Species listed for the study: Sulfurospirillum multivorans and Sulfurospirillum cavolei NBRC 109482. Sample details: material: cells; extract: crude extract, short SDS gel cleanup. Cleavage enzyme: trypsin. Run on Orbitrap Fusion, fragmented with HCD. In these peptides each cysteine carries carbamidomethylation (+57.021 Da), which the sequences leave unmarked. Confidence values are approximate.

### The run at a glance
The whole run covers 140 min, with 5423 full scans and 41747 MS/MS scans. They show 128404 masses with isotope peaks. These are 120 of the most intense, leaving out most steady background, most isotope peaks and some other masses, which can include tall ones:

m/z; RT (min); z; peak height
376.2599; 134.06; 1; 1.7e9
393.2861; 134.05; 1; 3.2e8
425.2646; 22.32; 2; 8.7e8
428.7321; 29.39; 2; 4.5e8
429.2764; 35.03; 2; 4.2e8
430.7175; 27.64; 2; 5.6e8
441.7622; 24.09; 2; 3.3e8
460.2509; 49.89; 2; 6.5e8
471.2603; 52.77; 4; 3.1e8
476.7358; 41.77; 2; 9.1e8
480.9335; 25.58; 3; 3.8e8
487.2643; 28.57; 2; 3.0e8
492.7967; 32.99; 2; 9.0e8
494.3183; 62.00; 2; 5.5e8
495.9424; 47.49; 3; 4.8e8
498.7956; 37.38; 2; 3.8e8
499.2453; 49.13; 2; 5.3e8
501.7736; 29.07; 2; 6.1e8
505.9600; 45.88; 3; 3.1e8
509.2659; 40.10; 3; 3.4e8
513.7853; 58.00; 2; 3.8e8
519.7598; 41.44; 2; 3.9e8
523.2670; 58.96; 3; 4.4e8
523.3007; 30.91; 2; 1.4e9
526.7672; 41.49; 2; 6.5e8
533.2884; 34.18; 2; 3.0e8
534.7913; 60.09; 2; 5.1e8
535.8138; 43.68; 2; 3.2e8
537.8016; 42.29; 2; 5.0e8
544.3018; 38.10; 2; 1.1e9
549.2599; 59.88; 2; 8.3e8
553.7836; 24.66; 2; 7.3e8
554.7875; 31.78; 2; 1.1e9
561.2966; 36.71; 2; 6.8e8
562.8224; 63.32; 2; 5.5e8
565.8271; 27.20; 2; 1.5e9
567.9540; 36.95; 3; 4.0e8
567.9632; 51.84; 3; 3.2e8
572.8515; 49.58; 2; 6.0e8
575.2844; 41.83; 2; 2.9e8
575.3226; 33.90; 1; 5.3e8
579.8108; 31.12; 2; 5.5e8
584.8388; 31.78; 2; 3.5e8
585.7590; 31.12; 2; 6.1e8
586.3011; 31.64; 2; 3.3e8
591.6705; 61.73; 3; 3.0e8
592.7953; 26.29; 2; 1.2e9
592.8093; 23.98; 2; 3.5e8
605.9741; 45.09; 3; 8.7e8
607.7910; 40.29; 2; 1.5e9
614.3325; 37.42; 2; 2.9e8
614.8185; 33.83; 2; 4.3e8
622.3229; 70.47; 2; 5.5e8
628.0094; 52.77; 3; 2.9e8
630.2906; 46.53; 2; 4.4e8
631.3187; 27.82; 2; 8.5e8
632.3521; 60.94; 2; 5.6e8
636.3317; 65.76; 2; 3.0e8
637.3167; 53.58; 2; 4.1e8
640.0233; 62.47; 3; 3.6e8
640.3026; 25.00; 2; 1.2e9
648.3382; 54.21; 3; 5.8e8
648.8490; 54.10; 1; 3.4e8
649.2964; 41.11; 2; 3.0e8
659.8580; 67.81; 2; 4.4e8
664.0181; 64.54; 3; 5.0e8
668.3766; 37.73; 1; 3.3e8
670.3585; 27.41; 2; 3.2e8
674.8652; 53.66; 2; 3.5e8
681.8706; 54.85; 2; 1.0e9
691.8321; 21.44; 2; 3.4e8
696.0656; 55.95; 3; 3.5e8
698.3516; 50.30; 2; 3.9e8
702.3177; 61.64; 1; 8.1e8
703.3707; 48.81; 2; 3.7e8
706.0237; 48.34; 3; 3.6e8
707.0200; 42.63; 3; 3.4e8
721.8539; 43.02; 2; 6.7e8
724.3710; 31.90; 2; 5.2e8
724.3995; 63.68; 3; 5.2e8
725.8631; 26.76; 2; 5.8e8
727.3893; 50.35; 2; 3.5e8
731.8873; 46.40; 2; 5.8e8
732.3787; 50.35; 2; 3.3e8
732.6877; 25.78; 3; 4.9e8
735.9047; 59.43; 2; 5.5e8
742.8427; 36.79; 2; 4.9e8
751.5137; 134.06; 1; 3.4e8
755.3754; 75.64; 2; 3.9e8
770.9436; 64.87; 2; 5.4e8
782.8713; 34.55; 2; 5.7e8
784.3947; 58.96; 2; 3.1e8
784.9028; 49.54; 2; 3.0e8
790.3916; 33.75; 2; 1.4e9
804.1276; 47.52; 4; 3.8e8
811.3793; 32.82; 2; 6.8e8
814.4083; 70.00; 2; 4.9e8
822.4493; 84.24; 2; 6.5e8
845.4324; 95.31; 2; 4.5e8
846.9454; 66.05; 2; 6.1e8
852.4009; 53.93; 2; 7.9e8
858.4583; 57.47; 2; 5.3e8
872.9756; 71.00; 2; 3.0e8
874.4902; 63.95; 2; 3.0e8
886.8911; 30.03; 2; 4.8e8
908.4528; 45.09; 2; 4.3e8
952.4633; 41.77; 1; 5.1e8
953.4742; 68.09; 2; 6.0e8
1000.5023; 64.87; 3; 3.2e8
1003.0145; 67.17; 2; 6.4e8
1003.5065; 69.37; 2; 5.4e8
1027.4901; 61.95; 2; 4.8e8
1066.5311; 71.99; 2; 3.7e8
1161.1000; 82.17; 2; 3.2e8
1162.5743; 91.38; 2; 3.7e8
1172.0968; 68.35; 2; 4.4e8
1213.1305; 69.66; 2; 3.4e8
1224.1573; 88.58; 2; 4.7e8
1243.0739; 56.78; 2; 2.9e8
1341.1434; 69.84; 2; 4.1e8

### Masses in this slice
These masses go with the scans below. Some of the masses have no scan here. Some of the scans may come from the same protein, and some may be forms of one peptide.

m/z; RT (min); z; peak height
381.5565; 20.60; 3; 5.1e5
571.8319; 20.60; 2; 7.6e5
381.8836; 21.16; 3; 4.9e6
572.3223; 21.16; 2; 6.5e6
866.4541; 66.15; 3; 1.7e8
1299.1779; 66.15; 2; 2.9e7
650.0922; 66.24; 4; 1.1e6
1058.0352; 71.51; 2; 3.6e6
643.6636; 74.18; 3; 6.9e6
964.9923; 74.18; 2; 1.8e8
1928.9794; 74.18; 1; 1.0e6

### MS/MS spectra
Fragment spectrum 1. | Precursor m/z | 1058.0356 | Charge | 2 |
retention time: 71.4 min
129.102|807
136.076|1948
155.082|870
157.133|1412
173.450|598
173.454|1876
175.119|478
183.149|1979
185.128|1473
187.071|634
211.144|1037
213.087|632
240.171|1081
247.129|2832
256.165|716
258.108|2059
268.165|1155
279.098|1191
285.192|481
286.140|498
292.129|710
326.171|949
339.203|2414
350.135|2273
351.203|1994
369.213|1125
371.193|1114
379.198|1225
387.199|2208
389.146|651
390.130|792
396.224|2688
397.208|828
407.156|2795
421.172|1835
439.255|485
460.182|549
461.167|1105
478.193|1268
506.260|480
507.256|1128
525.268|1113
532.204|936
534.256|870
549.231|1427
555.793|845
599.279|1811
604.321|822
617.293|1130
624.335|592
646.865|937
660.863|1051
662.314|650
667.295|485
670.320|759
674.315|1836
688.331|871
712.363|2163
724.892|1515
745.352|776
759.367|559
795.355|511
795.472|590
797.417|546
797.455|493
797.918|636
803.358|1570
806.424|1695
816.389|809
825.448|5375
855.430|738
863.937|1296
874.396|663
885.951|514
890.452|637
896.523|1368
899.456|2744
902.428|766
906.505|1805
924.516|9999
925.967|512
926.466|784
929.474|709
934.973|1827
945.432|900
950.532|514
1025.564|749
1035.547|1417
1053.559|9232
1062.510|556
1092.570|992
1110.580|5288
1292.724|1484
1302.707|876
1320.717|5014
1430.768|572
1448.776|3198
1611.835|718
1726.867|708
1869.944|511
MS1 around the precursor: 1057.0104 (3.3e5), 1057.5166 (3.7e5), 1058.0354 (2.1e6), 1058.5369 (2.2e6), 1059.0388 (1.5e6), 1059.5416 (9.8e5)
Fragment ions: 136.08 = immonium Y, 155.08 = int. GP, 157.13 = int. AI-CO, 183.15 = int. PI-CO, 185.13 = int. AI, 187.07 = int. EG, 211.14 = int. PI, 213.09 = b2-H2O, 247.13 = y2, 256.17 = int. AAI, 258.11 = int. DAA, 268.17 = int. GPI, 279.10 = int. YD, 286.14 = int. VEG, 292.13 = int. QY, 326.17 = int. PDL, 339.20 = int. PIQ, 350.14 = int. YDA, 371.19 = y4-H2O, 387.20 = b3, 396.22 = int. GPIQ, 397.21 = int. EGPI, 407.16 = int. QYD, 421.17 = int. YDAA, 439.26 = int. PDLL, 478.19 = int. QYDA, 555.79 = b10++, 599.28 = b5, 604.32 = b11++, 617.29 = int. PIQYD, 660.86 = b12++, 667.30 = y6, 688.33 = int. PIQYDA, 712.36 = b6, 724.89 = b13++, 795.36 = y7, 797.42 = b14-H2O++, 797.46 = a7, 797.92 = b14-NH3++, 806.42 = b14++, 825.45 = b7, 855.43 = b15-NH3++, 863.94 = b15++, 890.45 = b16-H2O++, 896.52 = a8, 899.46 = b16++, 906.51 = b8-H2O, 924.52 = b8, 925.97 = b17-H2O++, 926.47 = b17-NH3++, 934.97 = b17++, 1025.56 = a9, 1035.55 = b9-H2O, 1053.56 = b9, 1062.51 = y10, 1092.57 = b10-H2O, 1110.58 = b10, 1292.72 = a12, 1302.71 = b12-H2O, 1320.72 = b12, 1430.77 = b13-H2O, 1448.78 = b13, 1611.84 = b14, 1726.87 = b15
Rank 1: ETRPDLLVEGPIQYDAAID (99%)
From: Phosphate acetyltransferase (pta, A0AA86DY27)

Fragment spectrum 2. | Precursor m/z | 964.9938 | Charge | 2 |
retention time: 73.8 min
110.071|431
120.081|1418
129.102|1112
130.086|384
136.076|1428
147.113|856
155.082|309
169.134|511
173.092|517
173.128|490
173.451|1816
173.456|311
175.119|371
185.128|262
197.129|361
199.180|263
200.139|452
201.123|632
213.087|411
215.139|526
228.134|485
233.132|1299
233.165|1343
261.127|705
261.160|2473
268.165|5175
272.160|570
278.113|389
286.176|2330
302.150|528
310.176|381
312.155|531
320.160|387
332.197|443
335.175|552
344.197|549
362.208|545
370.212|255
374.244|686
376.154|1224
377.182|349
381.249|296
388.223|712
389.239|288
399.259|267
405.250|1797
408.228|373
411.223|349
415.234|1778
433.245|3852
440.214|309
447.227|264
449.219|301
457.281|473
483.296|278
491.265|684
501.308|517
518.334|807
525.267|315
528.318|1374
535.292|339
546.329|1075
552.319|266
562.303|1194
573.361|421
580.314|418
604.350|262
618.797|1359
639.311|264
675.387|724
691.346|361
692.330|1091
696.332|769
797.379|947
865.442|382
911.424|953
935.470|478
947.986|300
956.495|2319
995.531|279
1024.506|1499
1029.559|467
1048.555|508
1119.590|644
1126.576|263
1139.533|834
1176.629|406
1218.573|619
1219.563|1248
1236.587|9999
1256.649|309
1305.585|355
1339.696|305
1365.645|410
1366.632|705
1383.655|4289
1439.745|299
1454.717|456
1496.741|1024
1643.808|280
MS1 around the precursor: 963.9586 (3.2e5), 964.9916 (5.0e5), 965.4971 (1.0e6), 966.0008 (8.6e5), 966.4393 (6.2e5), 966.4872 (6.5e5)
Fragment ions: 120.08 = immonium F, 129.10 = y1-H2O, 130.09 = y1-NH3, 136.08 = immonium Y, 147.11 = y1, 155.08 = b2-H2O, 173.09 = b2, 197.13 = int. TI-H2O, 200.14 = int. LN-CO, 213.09 = int. PD, 215.14 = int. TI, 228.13 = int. LN, 233.17 = int. IF-CO, 261.16 = int. IF, 268.17 = b3-H2O, 286.18 = b3, 310.18 = y2, 344.20 = int. TIF-H2O, 362.21 = int. TIF, 374.24 = int. IFI, 405.25 = a4, 408.23 = int. FIF, 411.22 = y3, 415.23 = b4-H2O, 433.25 = b4, 440.21 = int. PDLN, 518.33 = a5, 525.27 = y4, 528.32 = b5-H2O, 546.33 = b5, 618.80 = y11++, 639.31 = y5, 675.39 = b6-H2O, 692.33 = y12++, 696.33 = y6, 797.38 = y7, 911.42 = y8, 1024.51 = y9, 1139.53 = y10, 1218.57 = y11-H2O, 1219.56 = y11-NH3, 1236.59 = y11, 1365.65 = y12-H2O, 1366.63 = y12-NH3, 1383.66 = y12, 1496.74 = y13, 1643.81 = y14
Rank 1: ATIFIFPDLNTGNNTYK (99%)
From: Phosphate acetyltransferase (pta, A0AA86DY27)

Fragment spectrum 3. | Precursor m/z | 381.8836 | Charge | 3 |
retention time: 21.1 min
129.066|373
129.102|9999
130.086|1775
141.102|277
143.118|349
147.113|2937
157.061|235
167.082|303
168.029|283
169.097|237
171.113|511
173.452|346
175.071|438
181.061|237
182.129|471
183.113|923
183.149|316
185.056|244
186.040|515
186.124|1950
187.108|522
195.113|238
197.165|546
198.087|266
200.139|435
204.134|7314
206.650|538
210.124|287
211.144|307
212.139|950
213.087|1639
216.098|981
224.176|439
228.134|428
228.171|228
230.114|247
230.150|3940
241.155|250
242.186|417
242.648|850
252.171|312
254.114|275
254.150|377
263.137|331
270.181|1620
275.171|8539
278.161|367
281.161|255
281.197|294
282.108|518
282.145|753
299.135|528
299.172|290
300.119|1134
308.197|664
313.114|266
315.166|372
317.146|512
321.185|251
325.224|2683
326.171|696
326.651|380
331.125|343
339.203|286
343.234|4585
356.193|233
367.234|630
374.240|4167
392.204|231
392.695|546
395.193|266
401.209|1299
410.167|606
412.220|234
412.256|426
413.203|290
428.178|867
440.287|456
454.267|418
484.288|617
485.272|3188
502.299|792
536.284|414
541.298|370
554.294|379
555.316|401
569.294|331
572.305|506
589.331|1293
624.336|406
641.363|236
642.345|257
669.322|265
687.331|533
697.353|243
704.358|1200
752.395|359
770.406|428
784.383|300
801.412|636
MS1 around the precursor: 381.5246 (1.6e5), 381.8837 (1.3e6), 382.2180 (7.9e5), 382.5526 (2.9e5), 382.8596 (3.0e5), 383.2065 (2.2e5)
Fragment ions: 129.07 = int. AG, 129.10 = y1-H2O, 130.09 = y1-NH3, 143.12 = int. VA-CO, 147.11 = y1, 171.11 = int. VA, 183.15 = int. LP-CO, 186.12 = y2-H2O, 187.11 = y2-NH3, 198.09 = int. SQ-H2O, 200.14 = int. QV-CO, 204.13 = y2, 211.14 = int. LP, 212.14 = b2-H2O, 213.09 = int. PN(deam), 216.10 = int. SQ, 228.13 = int. QV, 230.15 = b2, 242.19 = int. KL, 275.17 = y3, 278.16 = b5++, 282.11 = int. PN(deam)S-H2O, 299.17 = int. QVA, 300.12 = int. PN(deam)S, 313.11 = int. N(deam)SQ-H2O, 315.17 = int. SQV, 325.22 = b3-H2O, 326.17 = int. LPN(deam), 331.13 = int. N(deam)SQ, 343.23 = b3, 356.19 = int. QVAG, 374.24 = y4, 392.20 = y8-H2O++, 392.70 = y8-NH3++, 401.21 = y8++, 413.20 = int. LPN(deam)S, 428.18 = int. PN(deam)SQ, 440.29 = b4, 454.27 = int. KLPN(deam), 485.27 = y5-NH3, 502.30 = y5, 555.32 = b5, 572.31 = y6-NH3, 589.33 = y6, 624.34 = b6-H2O, 642.35 = b6, 687.33 = y7-NH3, 704.36 = y7, 752.40 = b7-H2O, 770.41 = b7, 784.38 = y8-NH3, 801.41 = y8
Rank 1: TKLPN(deam)SQVAGK (99%)
From: Phosphate acetyltransferase (pta, A0AA86DY27)

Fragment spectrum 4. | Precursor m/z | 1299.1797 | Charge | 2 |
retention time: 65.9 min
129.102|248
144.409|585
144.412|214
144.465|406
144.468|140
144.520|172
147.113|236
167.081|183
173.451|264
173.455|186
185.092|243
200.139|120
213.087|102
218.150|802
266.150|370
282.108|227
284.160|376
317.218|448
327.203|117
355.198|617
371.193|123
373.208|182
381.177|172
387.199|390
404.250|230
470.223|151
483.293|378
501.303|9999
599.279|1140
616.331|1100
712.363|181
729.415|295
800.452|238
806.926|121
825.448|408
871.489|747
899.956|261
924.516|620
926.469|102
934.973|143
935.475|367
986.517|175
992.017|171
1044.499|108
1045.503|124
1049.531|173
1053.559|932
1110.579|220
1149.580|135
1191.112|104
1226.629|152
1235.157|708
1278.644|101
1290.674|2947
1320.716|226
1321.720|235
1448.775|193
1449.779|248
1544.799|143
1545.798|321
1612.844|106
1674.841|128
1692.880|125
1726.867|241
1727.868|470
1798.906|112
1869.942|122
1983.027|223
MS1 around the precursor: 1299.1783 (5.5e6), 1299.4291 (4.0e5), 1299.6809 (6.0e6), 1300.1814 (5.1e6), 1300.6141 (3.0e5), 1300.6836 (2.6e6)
Compared with scan 1, the neutral mass is about 482.29 Da heavier. Shared peaks include that scan's b7, b8, b9, b10, b12, b13, b15 and b17++. Shifted by that mass: scan 1's y2 to 729.42 (y7 here), y6 to 1149.58 (y11 here), y10 to 1544.80 (y15 here).
Fragment ions: 129.10 = y1-H2O, 147.11 = y1, 167.08 = int. PS-H2O, 185.09 = int. PS, 200.14 = y2-H2O, 213.09 = b2-H2O, 218.15 = y2, 266.15 = int. PSV-H2O, 284.16 = int. PSV, 317.22 = y3, 355.20 = int. PSVA, 371.19 = int. DAAI, 387.20 = b3, 404.25 = y4, 483.29 = y5-H2O, 501.30 = y5, 599.28 = b5, 616.33 = y6, 712.36 = b6, 729.42 = y7, 800.45 = y8, 825.45 = b7, 871.49 = y9, 924.52 = b8, 926.47 = b17-NH3++, 934.97 = b17++, 986.52 = y10, 1053.56 = b9, 1110.58 = b10, 1149.58 = y11, 1290.67 = precursor-NH3++, 1320.72 = b12, 1321.72 = b12 isotope, 1448.78 = b13, 1449.78 = b13 isotope, 1544.80 = y15, 1726.87 = b15, 1727.87 = b15 isotope
Rank 1: ETRPDLLVEGPIQYDAAIDPSVAK (99%)
From: Phosphate acetyltransferase (pta, A0AA86DY27)

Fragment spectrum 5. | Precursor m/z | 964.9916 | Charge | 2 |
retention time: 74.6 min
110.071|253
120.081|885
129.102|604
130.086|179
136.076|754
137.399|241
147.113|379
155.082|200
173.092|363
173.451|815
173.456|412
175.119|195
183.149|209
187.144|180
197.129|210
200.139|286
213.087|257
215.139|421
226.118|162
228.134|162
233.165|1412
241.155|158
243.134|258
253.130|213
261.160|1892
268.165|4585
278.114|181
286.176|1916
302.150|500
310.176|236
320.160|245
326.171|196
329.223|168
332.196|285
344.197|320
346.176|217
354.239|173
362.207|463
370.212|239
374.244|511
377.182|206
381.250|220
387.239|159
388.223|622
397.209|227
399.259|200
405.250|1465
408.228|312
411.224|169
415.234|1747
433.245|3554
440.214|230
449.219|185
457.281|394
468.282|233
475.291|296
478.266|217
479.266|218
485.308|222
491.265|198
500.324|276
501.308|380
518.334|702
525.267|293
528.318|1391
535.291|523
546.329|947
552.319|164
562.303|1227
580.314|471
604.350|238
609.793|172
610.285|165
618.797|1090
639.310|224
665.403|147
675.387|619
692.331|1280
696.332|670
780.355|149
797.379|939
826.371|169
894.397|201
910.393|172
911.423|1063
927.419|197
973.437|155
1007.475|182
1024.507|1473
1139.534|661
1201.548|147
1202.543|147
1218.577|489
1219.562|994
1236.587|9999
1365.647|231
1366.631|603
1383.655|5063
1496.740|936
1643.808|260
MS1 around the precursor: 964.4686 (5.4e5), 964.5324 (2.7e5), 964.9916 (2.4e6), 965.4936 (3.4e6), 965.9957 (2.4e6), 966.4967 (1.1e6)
Same precursor as scan 2. Shared peaks include scan 2's y9, y10, y11, y11++, y12, y12++, y13 and y14.
Fragment ions: 120.08 = immonium F, 129.10 = y1-H2O, 130.09 = y1-NH3, 136.08 = immonium Y, 147.11 = y1, 155.08 = b2-H2O, 173.09 = b2, 187.14 = int. TI-CO, 197.13 = int. TI-H2O, 200.14 = int. LN-CO, 213.09 = int. PD, 215.14 = int. TI, 228.13 = int. LN, 233.17 = int. IF-CO, 261.16 = int. IF, 268.17 = b3-H2O, 286.18 = b3, 310.18 = y2, 326.17 = int. PDL, 344.20 = int. TIF-H2O, 362.21 = int. TIF, 374.24 = int. IFI, 405.25 = a4, 408.23 = int. FIF, 411.22 = y3, 415.23 = b4-H2O, 433.25 = b4, 440.21 = int. PDLN, 475.29 = int. TIFI, 518.33 = a5, 525.27 = y4, 528.32 = b5-H2O, 546.33 = b5, 609.79 = y11-H2O++, 610.29 = y11-NH3++, 618.80 = y11++, 639.31 = y5, 675.39 = b6-H2O, 692.33 = y12++, 696.33 = y6, 780.36 = y7-NH3, 797.38 = y7, 894.40 = y8-NH3, 911.42 = y8, 1007.48 = y9-NH3, 1024.51 = y9, 1139.53 = y10, 1218.58 = y11-H2O, 1219.56 = y11-NH3, 1236.59 = y11, 1365.65 = y12-H2O, 1366.63 = y12-NH3, 1383.66 = y12, 1496.74 = y13, 1643.81 = y14
Rank 1: ATIFIFPDLNTGNNTYK (99%)
From: Phosphate acetyltransferase (pta, A0AA86DY27)

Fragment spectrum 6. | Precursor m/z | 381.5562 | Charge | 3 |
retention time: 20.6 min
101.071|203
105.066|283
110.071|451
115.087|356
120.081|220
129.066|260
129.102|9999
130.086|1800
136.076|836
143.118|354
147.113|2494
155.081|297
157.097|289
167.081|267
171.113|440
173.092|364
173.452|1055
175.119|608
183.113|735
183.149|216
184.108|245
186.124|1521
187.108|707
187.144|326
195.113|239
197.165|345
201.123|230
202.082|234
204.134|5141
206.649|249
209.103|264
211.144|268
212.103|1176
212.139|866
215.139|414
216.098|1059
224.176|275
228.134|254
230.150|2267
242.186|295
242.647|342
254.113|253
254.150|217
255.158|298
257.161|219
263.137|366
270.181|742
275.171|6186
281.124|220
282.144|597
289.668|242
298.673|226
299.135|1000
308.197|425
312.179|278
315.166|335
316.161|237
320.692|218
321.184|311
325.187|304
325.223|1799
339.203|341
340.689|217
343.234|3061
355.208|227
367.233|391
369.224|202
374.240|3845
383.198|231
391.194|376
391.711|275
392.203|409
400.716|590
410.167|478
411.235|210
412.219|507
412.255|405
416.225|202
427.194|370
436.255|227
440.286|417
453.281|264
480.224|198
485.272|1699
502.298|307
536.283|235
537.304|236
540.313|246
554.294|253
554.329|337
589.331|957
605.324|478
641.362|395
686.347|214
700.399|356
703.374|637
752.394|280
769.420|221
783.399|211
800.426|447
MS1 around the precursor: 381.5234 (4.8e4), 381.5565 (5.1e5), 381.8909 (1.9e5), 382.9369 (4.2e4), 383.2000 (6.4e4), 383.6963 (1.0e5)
Relative to scan 3, the neutral mass is about 0.98 Da lighter. The peaks in common include that scan's b3, b4, y1, y2, y3, y4, y5 and y6. Moved by the same mass: scan 3's b5 to 554.33, b6 to 641.36, b7 to 769.42, y7 to 703.37, y8 to 800.43.
Fragment ions: 101.07 = immonium Q, 129.07 = int. AG, 129.10 = y1-H2O, 130.09 = y1-NH3, 143.12 = int. VA-CO, 147.11 = y1, 171.11 = int. VA, 183.15 = int. LP-CO, 184.11 = int. PN-CO, 186.12 = y2-H2O, 187.11 = y2-NH3, 202.08 = int. NS, 204.13 = y2, 211.14 = int. LP, 212.10 = int. PN, 212.14 = b2-H2O, 216.10 = int. SQ, 228.13 = int. QV, 230.15 = b2, 242.19 = int. KL, 257.16 = y3-H2O, 275.17 = y3, 281.12 = int. PNS-H2O, 299.14 = int. PNS, 312.18 = b6-H2O++, 315.17 = int. SQV, 321.18 = b6++, 325.19 = int. LPN, 325.22 = b3-H2O, 343.23 = b3, 374.24 = y4, 391.71 = y8-H2O++, 392.20 = y8-NH3++, 400.72 = y8++, 412.22 = int. LPNS, 427.19 = int. PNSQ, 440.29 = b4, 453.28 = int. KLPN, 485.27 = y5-NH3, 502.30 = y5, 537.30 = b5-NH3, 554.33 = b5, 589.33 = y6, 641.36 = b6, 686.35 = y7-NH3, 703.37 = y7, 752.39 = b7-NH3, 769.42 = b7, 783.40 = y8-NH3, 800.43 = y8
Rank 1: TKLPNSQVAGK (99%)
From: Phosphate acetyltransferase (pta, A0AA86DY27)

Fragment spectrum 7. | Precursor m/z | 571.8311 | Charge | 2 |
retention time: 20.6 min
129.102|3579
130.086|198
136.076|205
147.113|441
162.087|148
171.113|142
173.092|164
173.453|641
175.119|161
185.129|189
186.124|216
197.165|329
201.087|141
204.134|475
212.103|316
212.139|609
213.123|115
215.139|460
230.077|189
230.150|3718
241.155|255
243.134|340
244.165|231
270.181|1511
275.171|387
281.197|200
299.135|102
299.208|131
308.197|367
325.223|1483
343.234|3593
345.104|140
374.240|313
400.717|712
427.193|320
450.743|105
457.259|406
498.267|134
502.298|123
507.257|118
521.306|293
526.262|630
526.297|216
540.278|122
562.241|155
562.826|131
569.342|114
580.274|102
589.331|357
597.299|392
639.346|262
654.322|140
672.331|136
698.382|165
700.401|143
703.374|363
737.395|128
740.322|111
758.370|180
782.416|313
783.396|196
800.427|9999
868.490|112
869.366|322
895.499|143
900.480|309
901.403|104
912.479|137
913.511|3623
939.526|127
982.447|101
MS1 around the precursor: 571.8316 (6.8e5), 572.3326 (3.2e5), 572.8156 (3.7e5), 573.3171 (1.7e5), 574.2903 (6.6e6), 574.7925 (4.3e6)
Same neutral mass as scan 6, at another charge and at about the same time. The peaks in common include scan 6's y2, y3, y4, y5, y6, y7, y8 and y8++.
Fragment ions: 129.10 = y1-H2O, 130.09 = y1-NH3, 147.11 = y1, 171.11 = int. VA, 186.12 = y2-H2O, 204.13 = y2, 212.10 = int. PN, 212.14 = b2-H2O, 213.12 = b2-NH3, 230.15 = b2, 275.17 = y3, 299.14 = int. PNS, 325.22 = b3-H2O, 343.23 = b3, 374.24 = y4, 400.72 = y8++, 427.19 = int. PNSQ, 457.26 = y9++, 502.30 = y5, 521.31 = y10++, 526.26 = int. PNSQV, 562.83 = precursor-H2O++, 589.33 = y6, 597.30 = int. PNSQVA, 703.37 = y7, 782.42 = y8-H2O, 783.40 = y8-NH3, 800.43 = y8, 868.49 = b8, 895.50 = y9-H2O, 913.51 = y9, 939.53 = b9
Rank 1: TKLPNSQVAGK (99%)
From: Phosphate acetyltransferase (pta, A0AA86DY27)
Probably mixed in: NDDVETIAHK (2+, m/z 571.28): 230.08 = b2, 345.10 = b3, 569.34 = y5, 698.38 = y6, 912.48 = y8

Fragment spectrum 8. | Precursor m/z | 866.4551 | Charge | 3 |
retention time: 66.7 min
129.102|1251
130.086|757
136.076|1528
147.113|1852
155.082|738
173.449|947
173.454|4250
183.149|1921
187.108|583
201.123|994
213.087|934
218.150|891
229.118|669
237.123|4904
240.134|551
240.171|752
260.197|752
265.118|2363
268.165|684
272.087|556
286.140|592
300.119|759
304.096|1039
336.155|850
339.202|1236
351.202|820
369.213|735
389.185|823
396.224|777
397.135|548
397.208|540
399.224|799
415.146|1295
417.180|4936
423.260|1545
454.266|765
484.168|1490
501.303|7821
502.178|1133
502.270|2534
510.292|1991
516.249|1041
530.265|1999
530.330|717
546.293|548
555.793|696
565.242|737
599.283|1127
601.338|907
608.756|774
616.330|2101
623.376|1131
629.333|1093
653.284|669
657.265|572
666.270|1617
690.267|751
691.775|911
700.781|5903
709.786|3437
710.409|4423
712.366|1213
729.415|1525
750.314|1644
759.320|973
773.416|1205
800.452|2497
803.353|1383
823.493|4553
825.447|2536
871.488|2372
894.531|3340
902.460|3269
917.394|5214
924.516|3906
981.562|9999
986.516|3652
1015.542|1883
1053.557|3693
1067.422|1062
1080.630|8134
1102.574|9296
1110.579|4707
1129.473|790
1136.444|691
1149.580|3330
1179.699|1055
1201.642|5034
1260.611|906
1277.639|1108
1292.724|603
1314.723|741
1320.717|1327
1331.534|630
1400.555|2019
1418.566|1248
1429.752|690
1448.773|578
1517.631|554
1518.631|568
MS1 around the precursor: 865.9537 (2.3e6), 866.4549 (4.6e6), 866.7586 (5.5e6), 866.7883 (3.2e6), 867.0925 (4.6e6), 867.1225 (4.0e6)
Same neutral mass as scan 4, in a different charge state. The peaks in common include that scan's y2, y5, y6, y7, y8, y9, y10 and y11.
Fragment ions: 129.10 = y1-H2O, 130.09 = y1-NH3, 136.08 = immonium Y, 147.11 = y1, 201.12 = y2-NH3, 213.09 = b2-H2O, 218.15 = y2, 268.17 = int. GPI, 286.14 = int. VEG, 300.12 = int. DPS, 339.20 = int. PIQ, 396.22 = int. GPIQ, 397.21 = int. EGPI, 399.22 = int. LVEG, 501.30 = y5, 502.27 = int. PIQY, 555.79 = b10++, 599.28 = b5, 616.33 = y6, 712.37 = b6, 729.42 = y7, 800.45 = y8, 825.45 = b7, 871.49 = y9, 924.52 = b8, 986.52 = y10, 1053.56 = b9, 1110.58 = b10, 1149.58 = y11, 1260.61 = y12-NH3, 1277.64 = y12, 1292.72 = a12, 1320.72 = b12, 1448.77 = b13
Rank 1: ETRPDLLVEGPIQYDAAIDPSVAK (98%)
From: Phosphate acetyltransferase (pta, A0AA86DY27)
Probably mixed in: TYACGHINPDSDSVVSAISLSYLK (3+, m/z 866.42): 260.20 = y2, 265.12 = b2, 336.16 = b3, 423.26 = y3, 510.29 = y4, 623.38 = y5, 690.27 = b6, 710.41 = y6, 803.35 = b7, 823.49 = y7, 894.53 = y8, 917.39 = b8, 981.56 = y9, 1080.63 = y10, 1129.47 = b10, 1179.70 = y11, 1331.53 = b12, 1418.57 = b13, 1517.63 = b14

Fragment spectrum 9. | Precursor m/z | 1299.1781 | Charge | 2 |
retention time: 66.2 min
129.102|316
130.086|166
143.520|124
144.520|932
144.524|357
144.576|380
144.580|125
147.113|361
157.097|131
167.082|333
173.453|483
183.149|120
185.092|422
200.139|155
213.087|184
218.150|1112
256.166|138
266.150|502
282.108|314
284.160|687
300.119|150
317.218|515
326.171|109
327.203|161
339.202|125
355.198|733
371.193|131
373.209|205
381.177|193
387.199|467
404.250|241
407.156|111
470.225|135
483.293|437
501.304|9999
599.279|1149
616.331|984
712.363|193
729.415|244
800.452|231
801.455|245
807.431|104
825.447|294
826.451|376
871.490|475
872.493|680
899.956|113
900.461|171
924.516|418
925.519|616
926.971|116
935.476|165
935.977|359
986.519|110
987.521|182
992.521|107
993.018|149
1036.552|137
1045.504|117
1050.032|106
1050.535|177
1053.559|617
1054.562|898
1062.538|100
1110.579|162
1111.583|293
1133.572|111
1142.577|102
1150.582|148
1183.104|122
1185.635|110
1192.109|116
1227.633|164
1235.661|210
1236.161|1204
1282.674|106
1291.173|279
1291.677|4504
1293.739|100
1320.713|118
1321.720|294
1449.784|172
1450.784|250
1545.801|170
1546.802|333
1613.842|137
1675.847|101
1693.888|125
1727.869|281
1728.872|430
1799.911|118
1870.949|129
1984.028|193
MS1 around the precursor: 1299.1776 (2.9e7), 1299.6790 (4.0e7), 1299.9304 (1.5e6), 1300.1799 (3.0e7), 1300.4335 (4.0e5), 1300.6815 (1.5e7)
Same neutral mass as scan 8, in a different charge state. Shared peaks include that scan's y1, y2, y5, y6, y7, y8, y9 and y10.
Fragment ions: 129.10 = y1-H2O, 130.09 = y1-NH3, 147.11 = y1, 157.10 = int. PS-CO, 167.08 = int. PS-H2O, 185.09 = int. PS, 200.14 = y2-H2O, 213.09 = b2-H2O, 218.15 = y2, 256.17 = int. AAI, 266.15 = int. PSV-H2O, 282.11 = int. DPS-H2O, 284.16 = int. PSV, 300.12 = int. DPS, 317.22 = y3, 326.17 = int. PDL, 339.20 = int. PIQ, 355.20 = int. PSVA, 371.19 = int. DAAI, 387.20 = b3, 404.25 = y4, 407.16 = int. QYD, 483.29 = y5-H2O, 501.30 = y5, 599.28 = b5, 616.33 = y6, 712.36 = b6, 729.42 = y7, 800.45 = y8, 807.43 = b7-H2O, 825.45 = b7, 871.49 = y9, 924.52 = b8, 986.52 = y10, 1053.56 = b9, 1110.58 = b10, 1320.71 = b12
Rank 1: ETRPDLLVEGPIQYDAAIDPSVAK (99%)
From: Phosphate acetyltransferase (pta, A0AA86DY27)

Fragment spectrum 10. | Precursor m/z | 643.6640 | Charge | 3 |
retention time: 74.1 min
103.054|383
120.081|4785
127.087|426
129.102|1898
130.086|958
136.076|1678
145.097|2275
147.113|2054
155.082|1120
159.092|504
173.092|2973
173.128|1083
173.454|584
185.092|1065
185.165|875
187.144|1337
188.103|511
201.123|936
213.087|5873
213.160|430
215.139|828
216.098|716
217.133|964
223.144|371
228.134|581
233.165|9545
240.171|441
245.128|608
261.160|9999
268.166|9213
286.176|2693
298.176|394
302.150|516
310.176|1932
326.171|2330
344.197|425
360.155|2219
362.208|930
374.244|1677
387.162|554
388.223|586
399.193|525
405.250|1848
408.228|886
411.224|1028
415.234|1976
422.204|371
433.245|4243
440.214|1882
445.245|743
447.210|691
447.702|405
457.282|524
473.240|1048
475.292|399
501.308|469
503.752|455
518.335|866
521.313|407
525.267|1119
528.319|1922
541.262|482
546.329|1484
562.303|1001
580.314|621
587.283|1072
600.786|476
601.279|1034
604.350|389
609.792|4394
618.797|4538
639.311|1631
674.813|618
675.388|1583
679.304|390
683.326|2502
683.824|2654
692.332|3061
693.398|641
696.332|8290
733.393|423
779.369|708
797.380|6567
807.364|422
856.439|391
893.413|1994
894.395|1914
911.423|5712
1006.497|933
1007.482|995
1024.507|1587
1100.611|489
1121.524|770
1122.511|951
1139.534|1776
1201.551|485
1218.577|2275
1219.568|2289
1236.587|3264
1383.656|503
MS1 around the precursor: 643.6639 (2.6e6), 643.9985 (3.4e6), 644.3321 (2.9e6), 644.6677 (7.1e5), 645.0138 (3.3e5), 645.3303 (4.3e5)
Same neutral mass as scan 5, in a different charge state. The peaks in common include scan 5's y7, y8, y9, y10, y11, y11++, y12 and y12++.
Fragment ions: 120.08 = immonium F, 129.10 = y1-H2O, 130.09 = y1-NH3, 136.08 = immonium Y, 145.10 = a2, 147.11 = y1, 155.08 = b2-H2O, 173.09 = b2, 185.09 = int. PD-CO, 187.14 = int. TI-CO, 188.10 = int. NT-CO, 213.09 = int. PD, 215.14 = int. TI, 216.10 = int. NT, 217.13 = int. FP-CO, 228.13 = int. LN, 233.17 = int. IF-CO, 245.13 = int. FP, 261.16 = int. IF, 268.17 = b3-H2O, 286.18 = b3, 310.18 = y2, 326.17 = int. PDL, 344.20 = int. TIF-H2O, 360.16 = int. FPD, 362.21 = int. TIF, 374.24 = int. IFI, 387.16 = int. NTGN, 399.19 = y7++, 405.25 = a4, 408.23 = int. FIF, 411.22 = y3, 415.23 = b4-H2O, 433.25 = b4, 440.21 = int. PDLN, 447.21 = y8-H2O++, 447.70 = y8-NH3++, 473.24 = int. IFPD, 475.29 = int. TIFI, 503.75 = y9-H2O++, 518.34 = a5, 521.31 = int. IFIF, 525.27 = y4, 528.32 = b5-H2O, 541.26 = int. PDLNT, 546.33 = b5, 609.79 = y11-H2O++, 618.80 = y11++, 639.31 = y5, 675.39 = b6-H2O, 679.30 = y6-NH3, 683.33 = y12-H2O++, 683.82 = y12-NH3++, 692.33 = y12++, 693.40 = b6, 696.33 = y6, 779.37 = y7-H2O, 797.38 = y7, 893.41 = y8-H2O, 894.40 = y8-NH3, 911.42 = y8, 1006.50 = y9-H2O, 1007.48 = y9-NH3, 1024.51 = y9, 1121.52 = y10-H2O, 1122.51 = y10-NH3, 1139.53 = y10, 1218.58 = y11-H2O, 1219.57 = y11-NH3, 1236.59 = y11, 1383.66 = y12
Rank 1: ATIFIFPDLNTGNNTYK (99%)
From: Phosphate acetyltransferase (pta, A0AA86DY27)

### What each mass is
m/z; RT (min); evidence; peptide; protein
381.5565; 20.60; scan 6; TKLPNSQVAGK; pta
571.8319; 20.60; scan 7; TKLPNSQVAGK; pta
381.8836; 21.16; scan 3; TKLPN(deam)SQVAGK; pta
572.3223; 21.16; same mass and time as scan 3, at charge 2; TKLPN(deam)SQVAGK; pta
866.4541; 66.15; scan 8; ETRPDLLVEGPIQYDAAIDPSVAK; pta
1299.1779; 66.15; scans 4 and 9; ETRPDLLVEGPIQYDAAIDPSVAK; pta
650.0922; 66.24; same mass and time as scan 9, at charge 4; ETRPDLLVEGPIQYDAAIDPSVAK; pta
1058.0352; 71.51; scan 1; ETRPDLLVEGPIQYDAAID; pta
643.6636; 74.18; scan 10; ATIFIFPDLNTGNNTYK; pta
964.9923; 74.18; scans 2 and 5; ATIFIFPDLNTGNNTYK; pta
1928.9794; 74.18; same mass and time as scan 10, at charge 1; ATIFIFPDLNTGNNTYK; pta

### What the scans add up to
- Scans 1, 2, 3, 4, 5, 6, 7, 8, 9 and 10: 4 peptides of Phosphate acetyltransferase (pta, A0AA86DY27). These scans cover residues 598-649 of its 702 residues.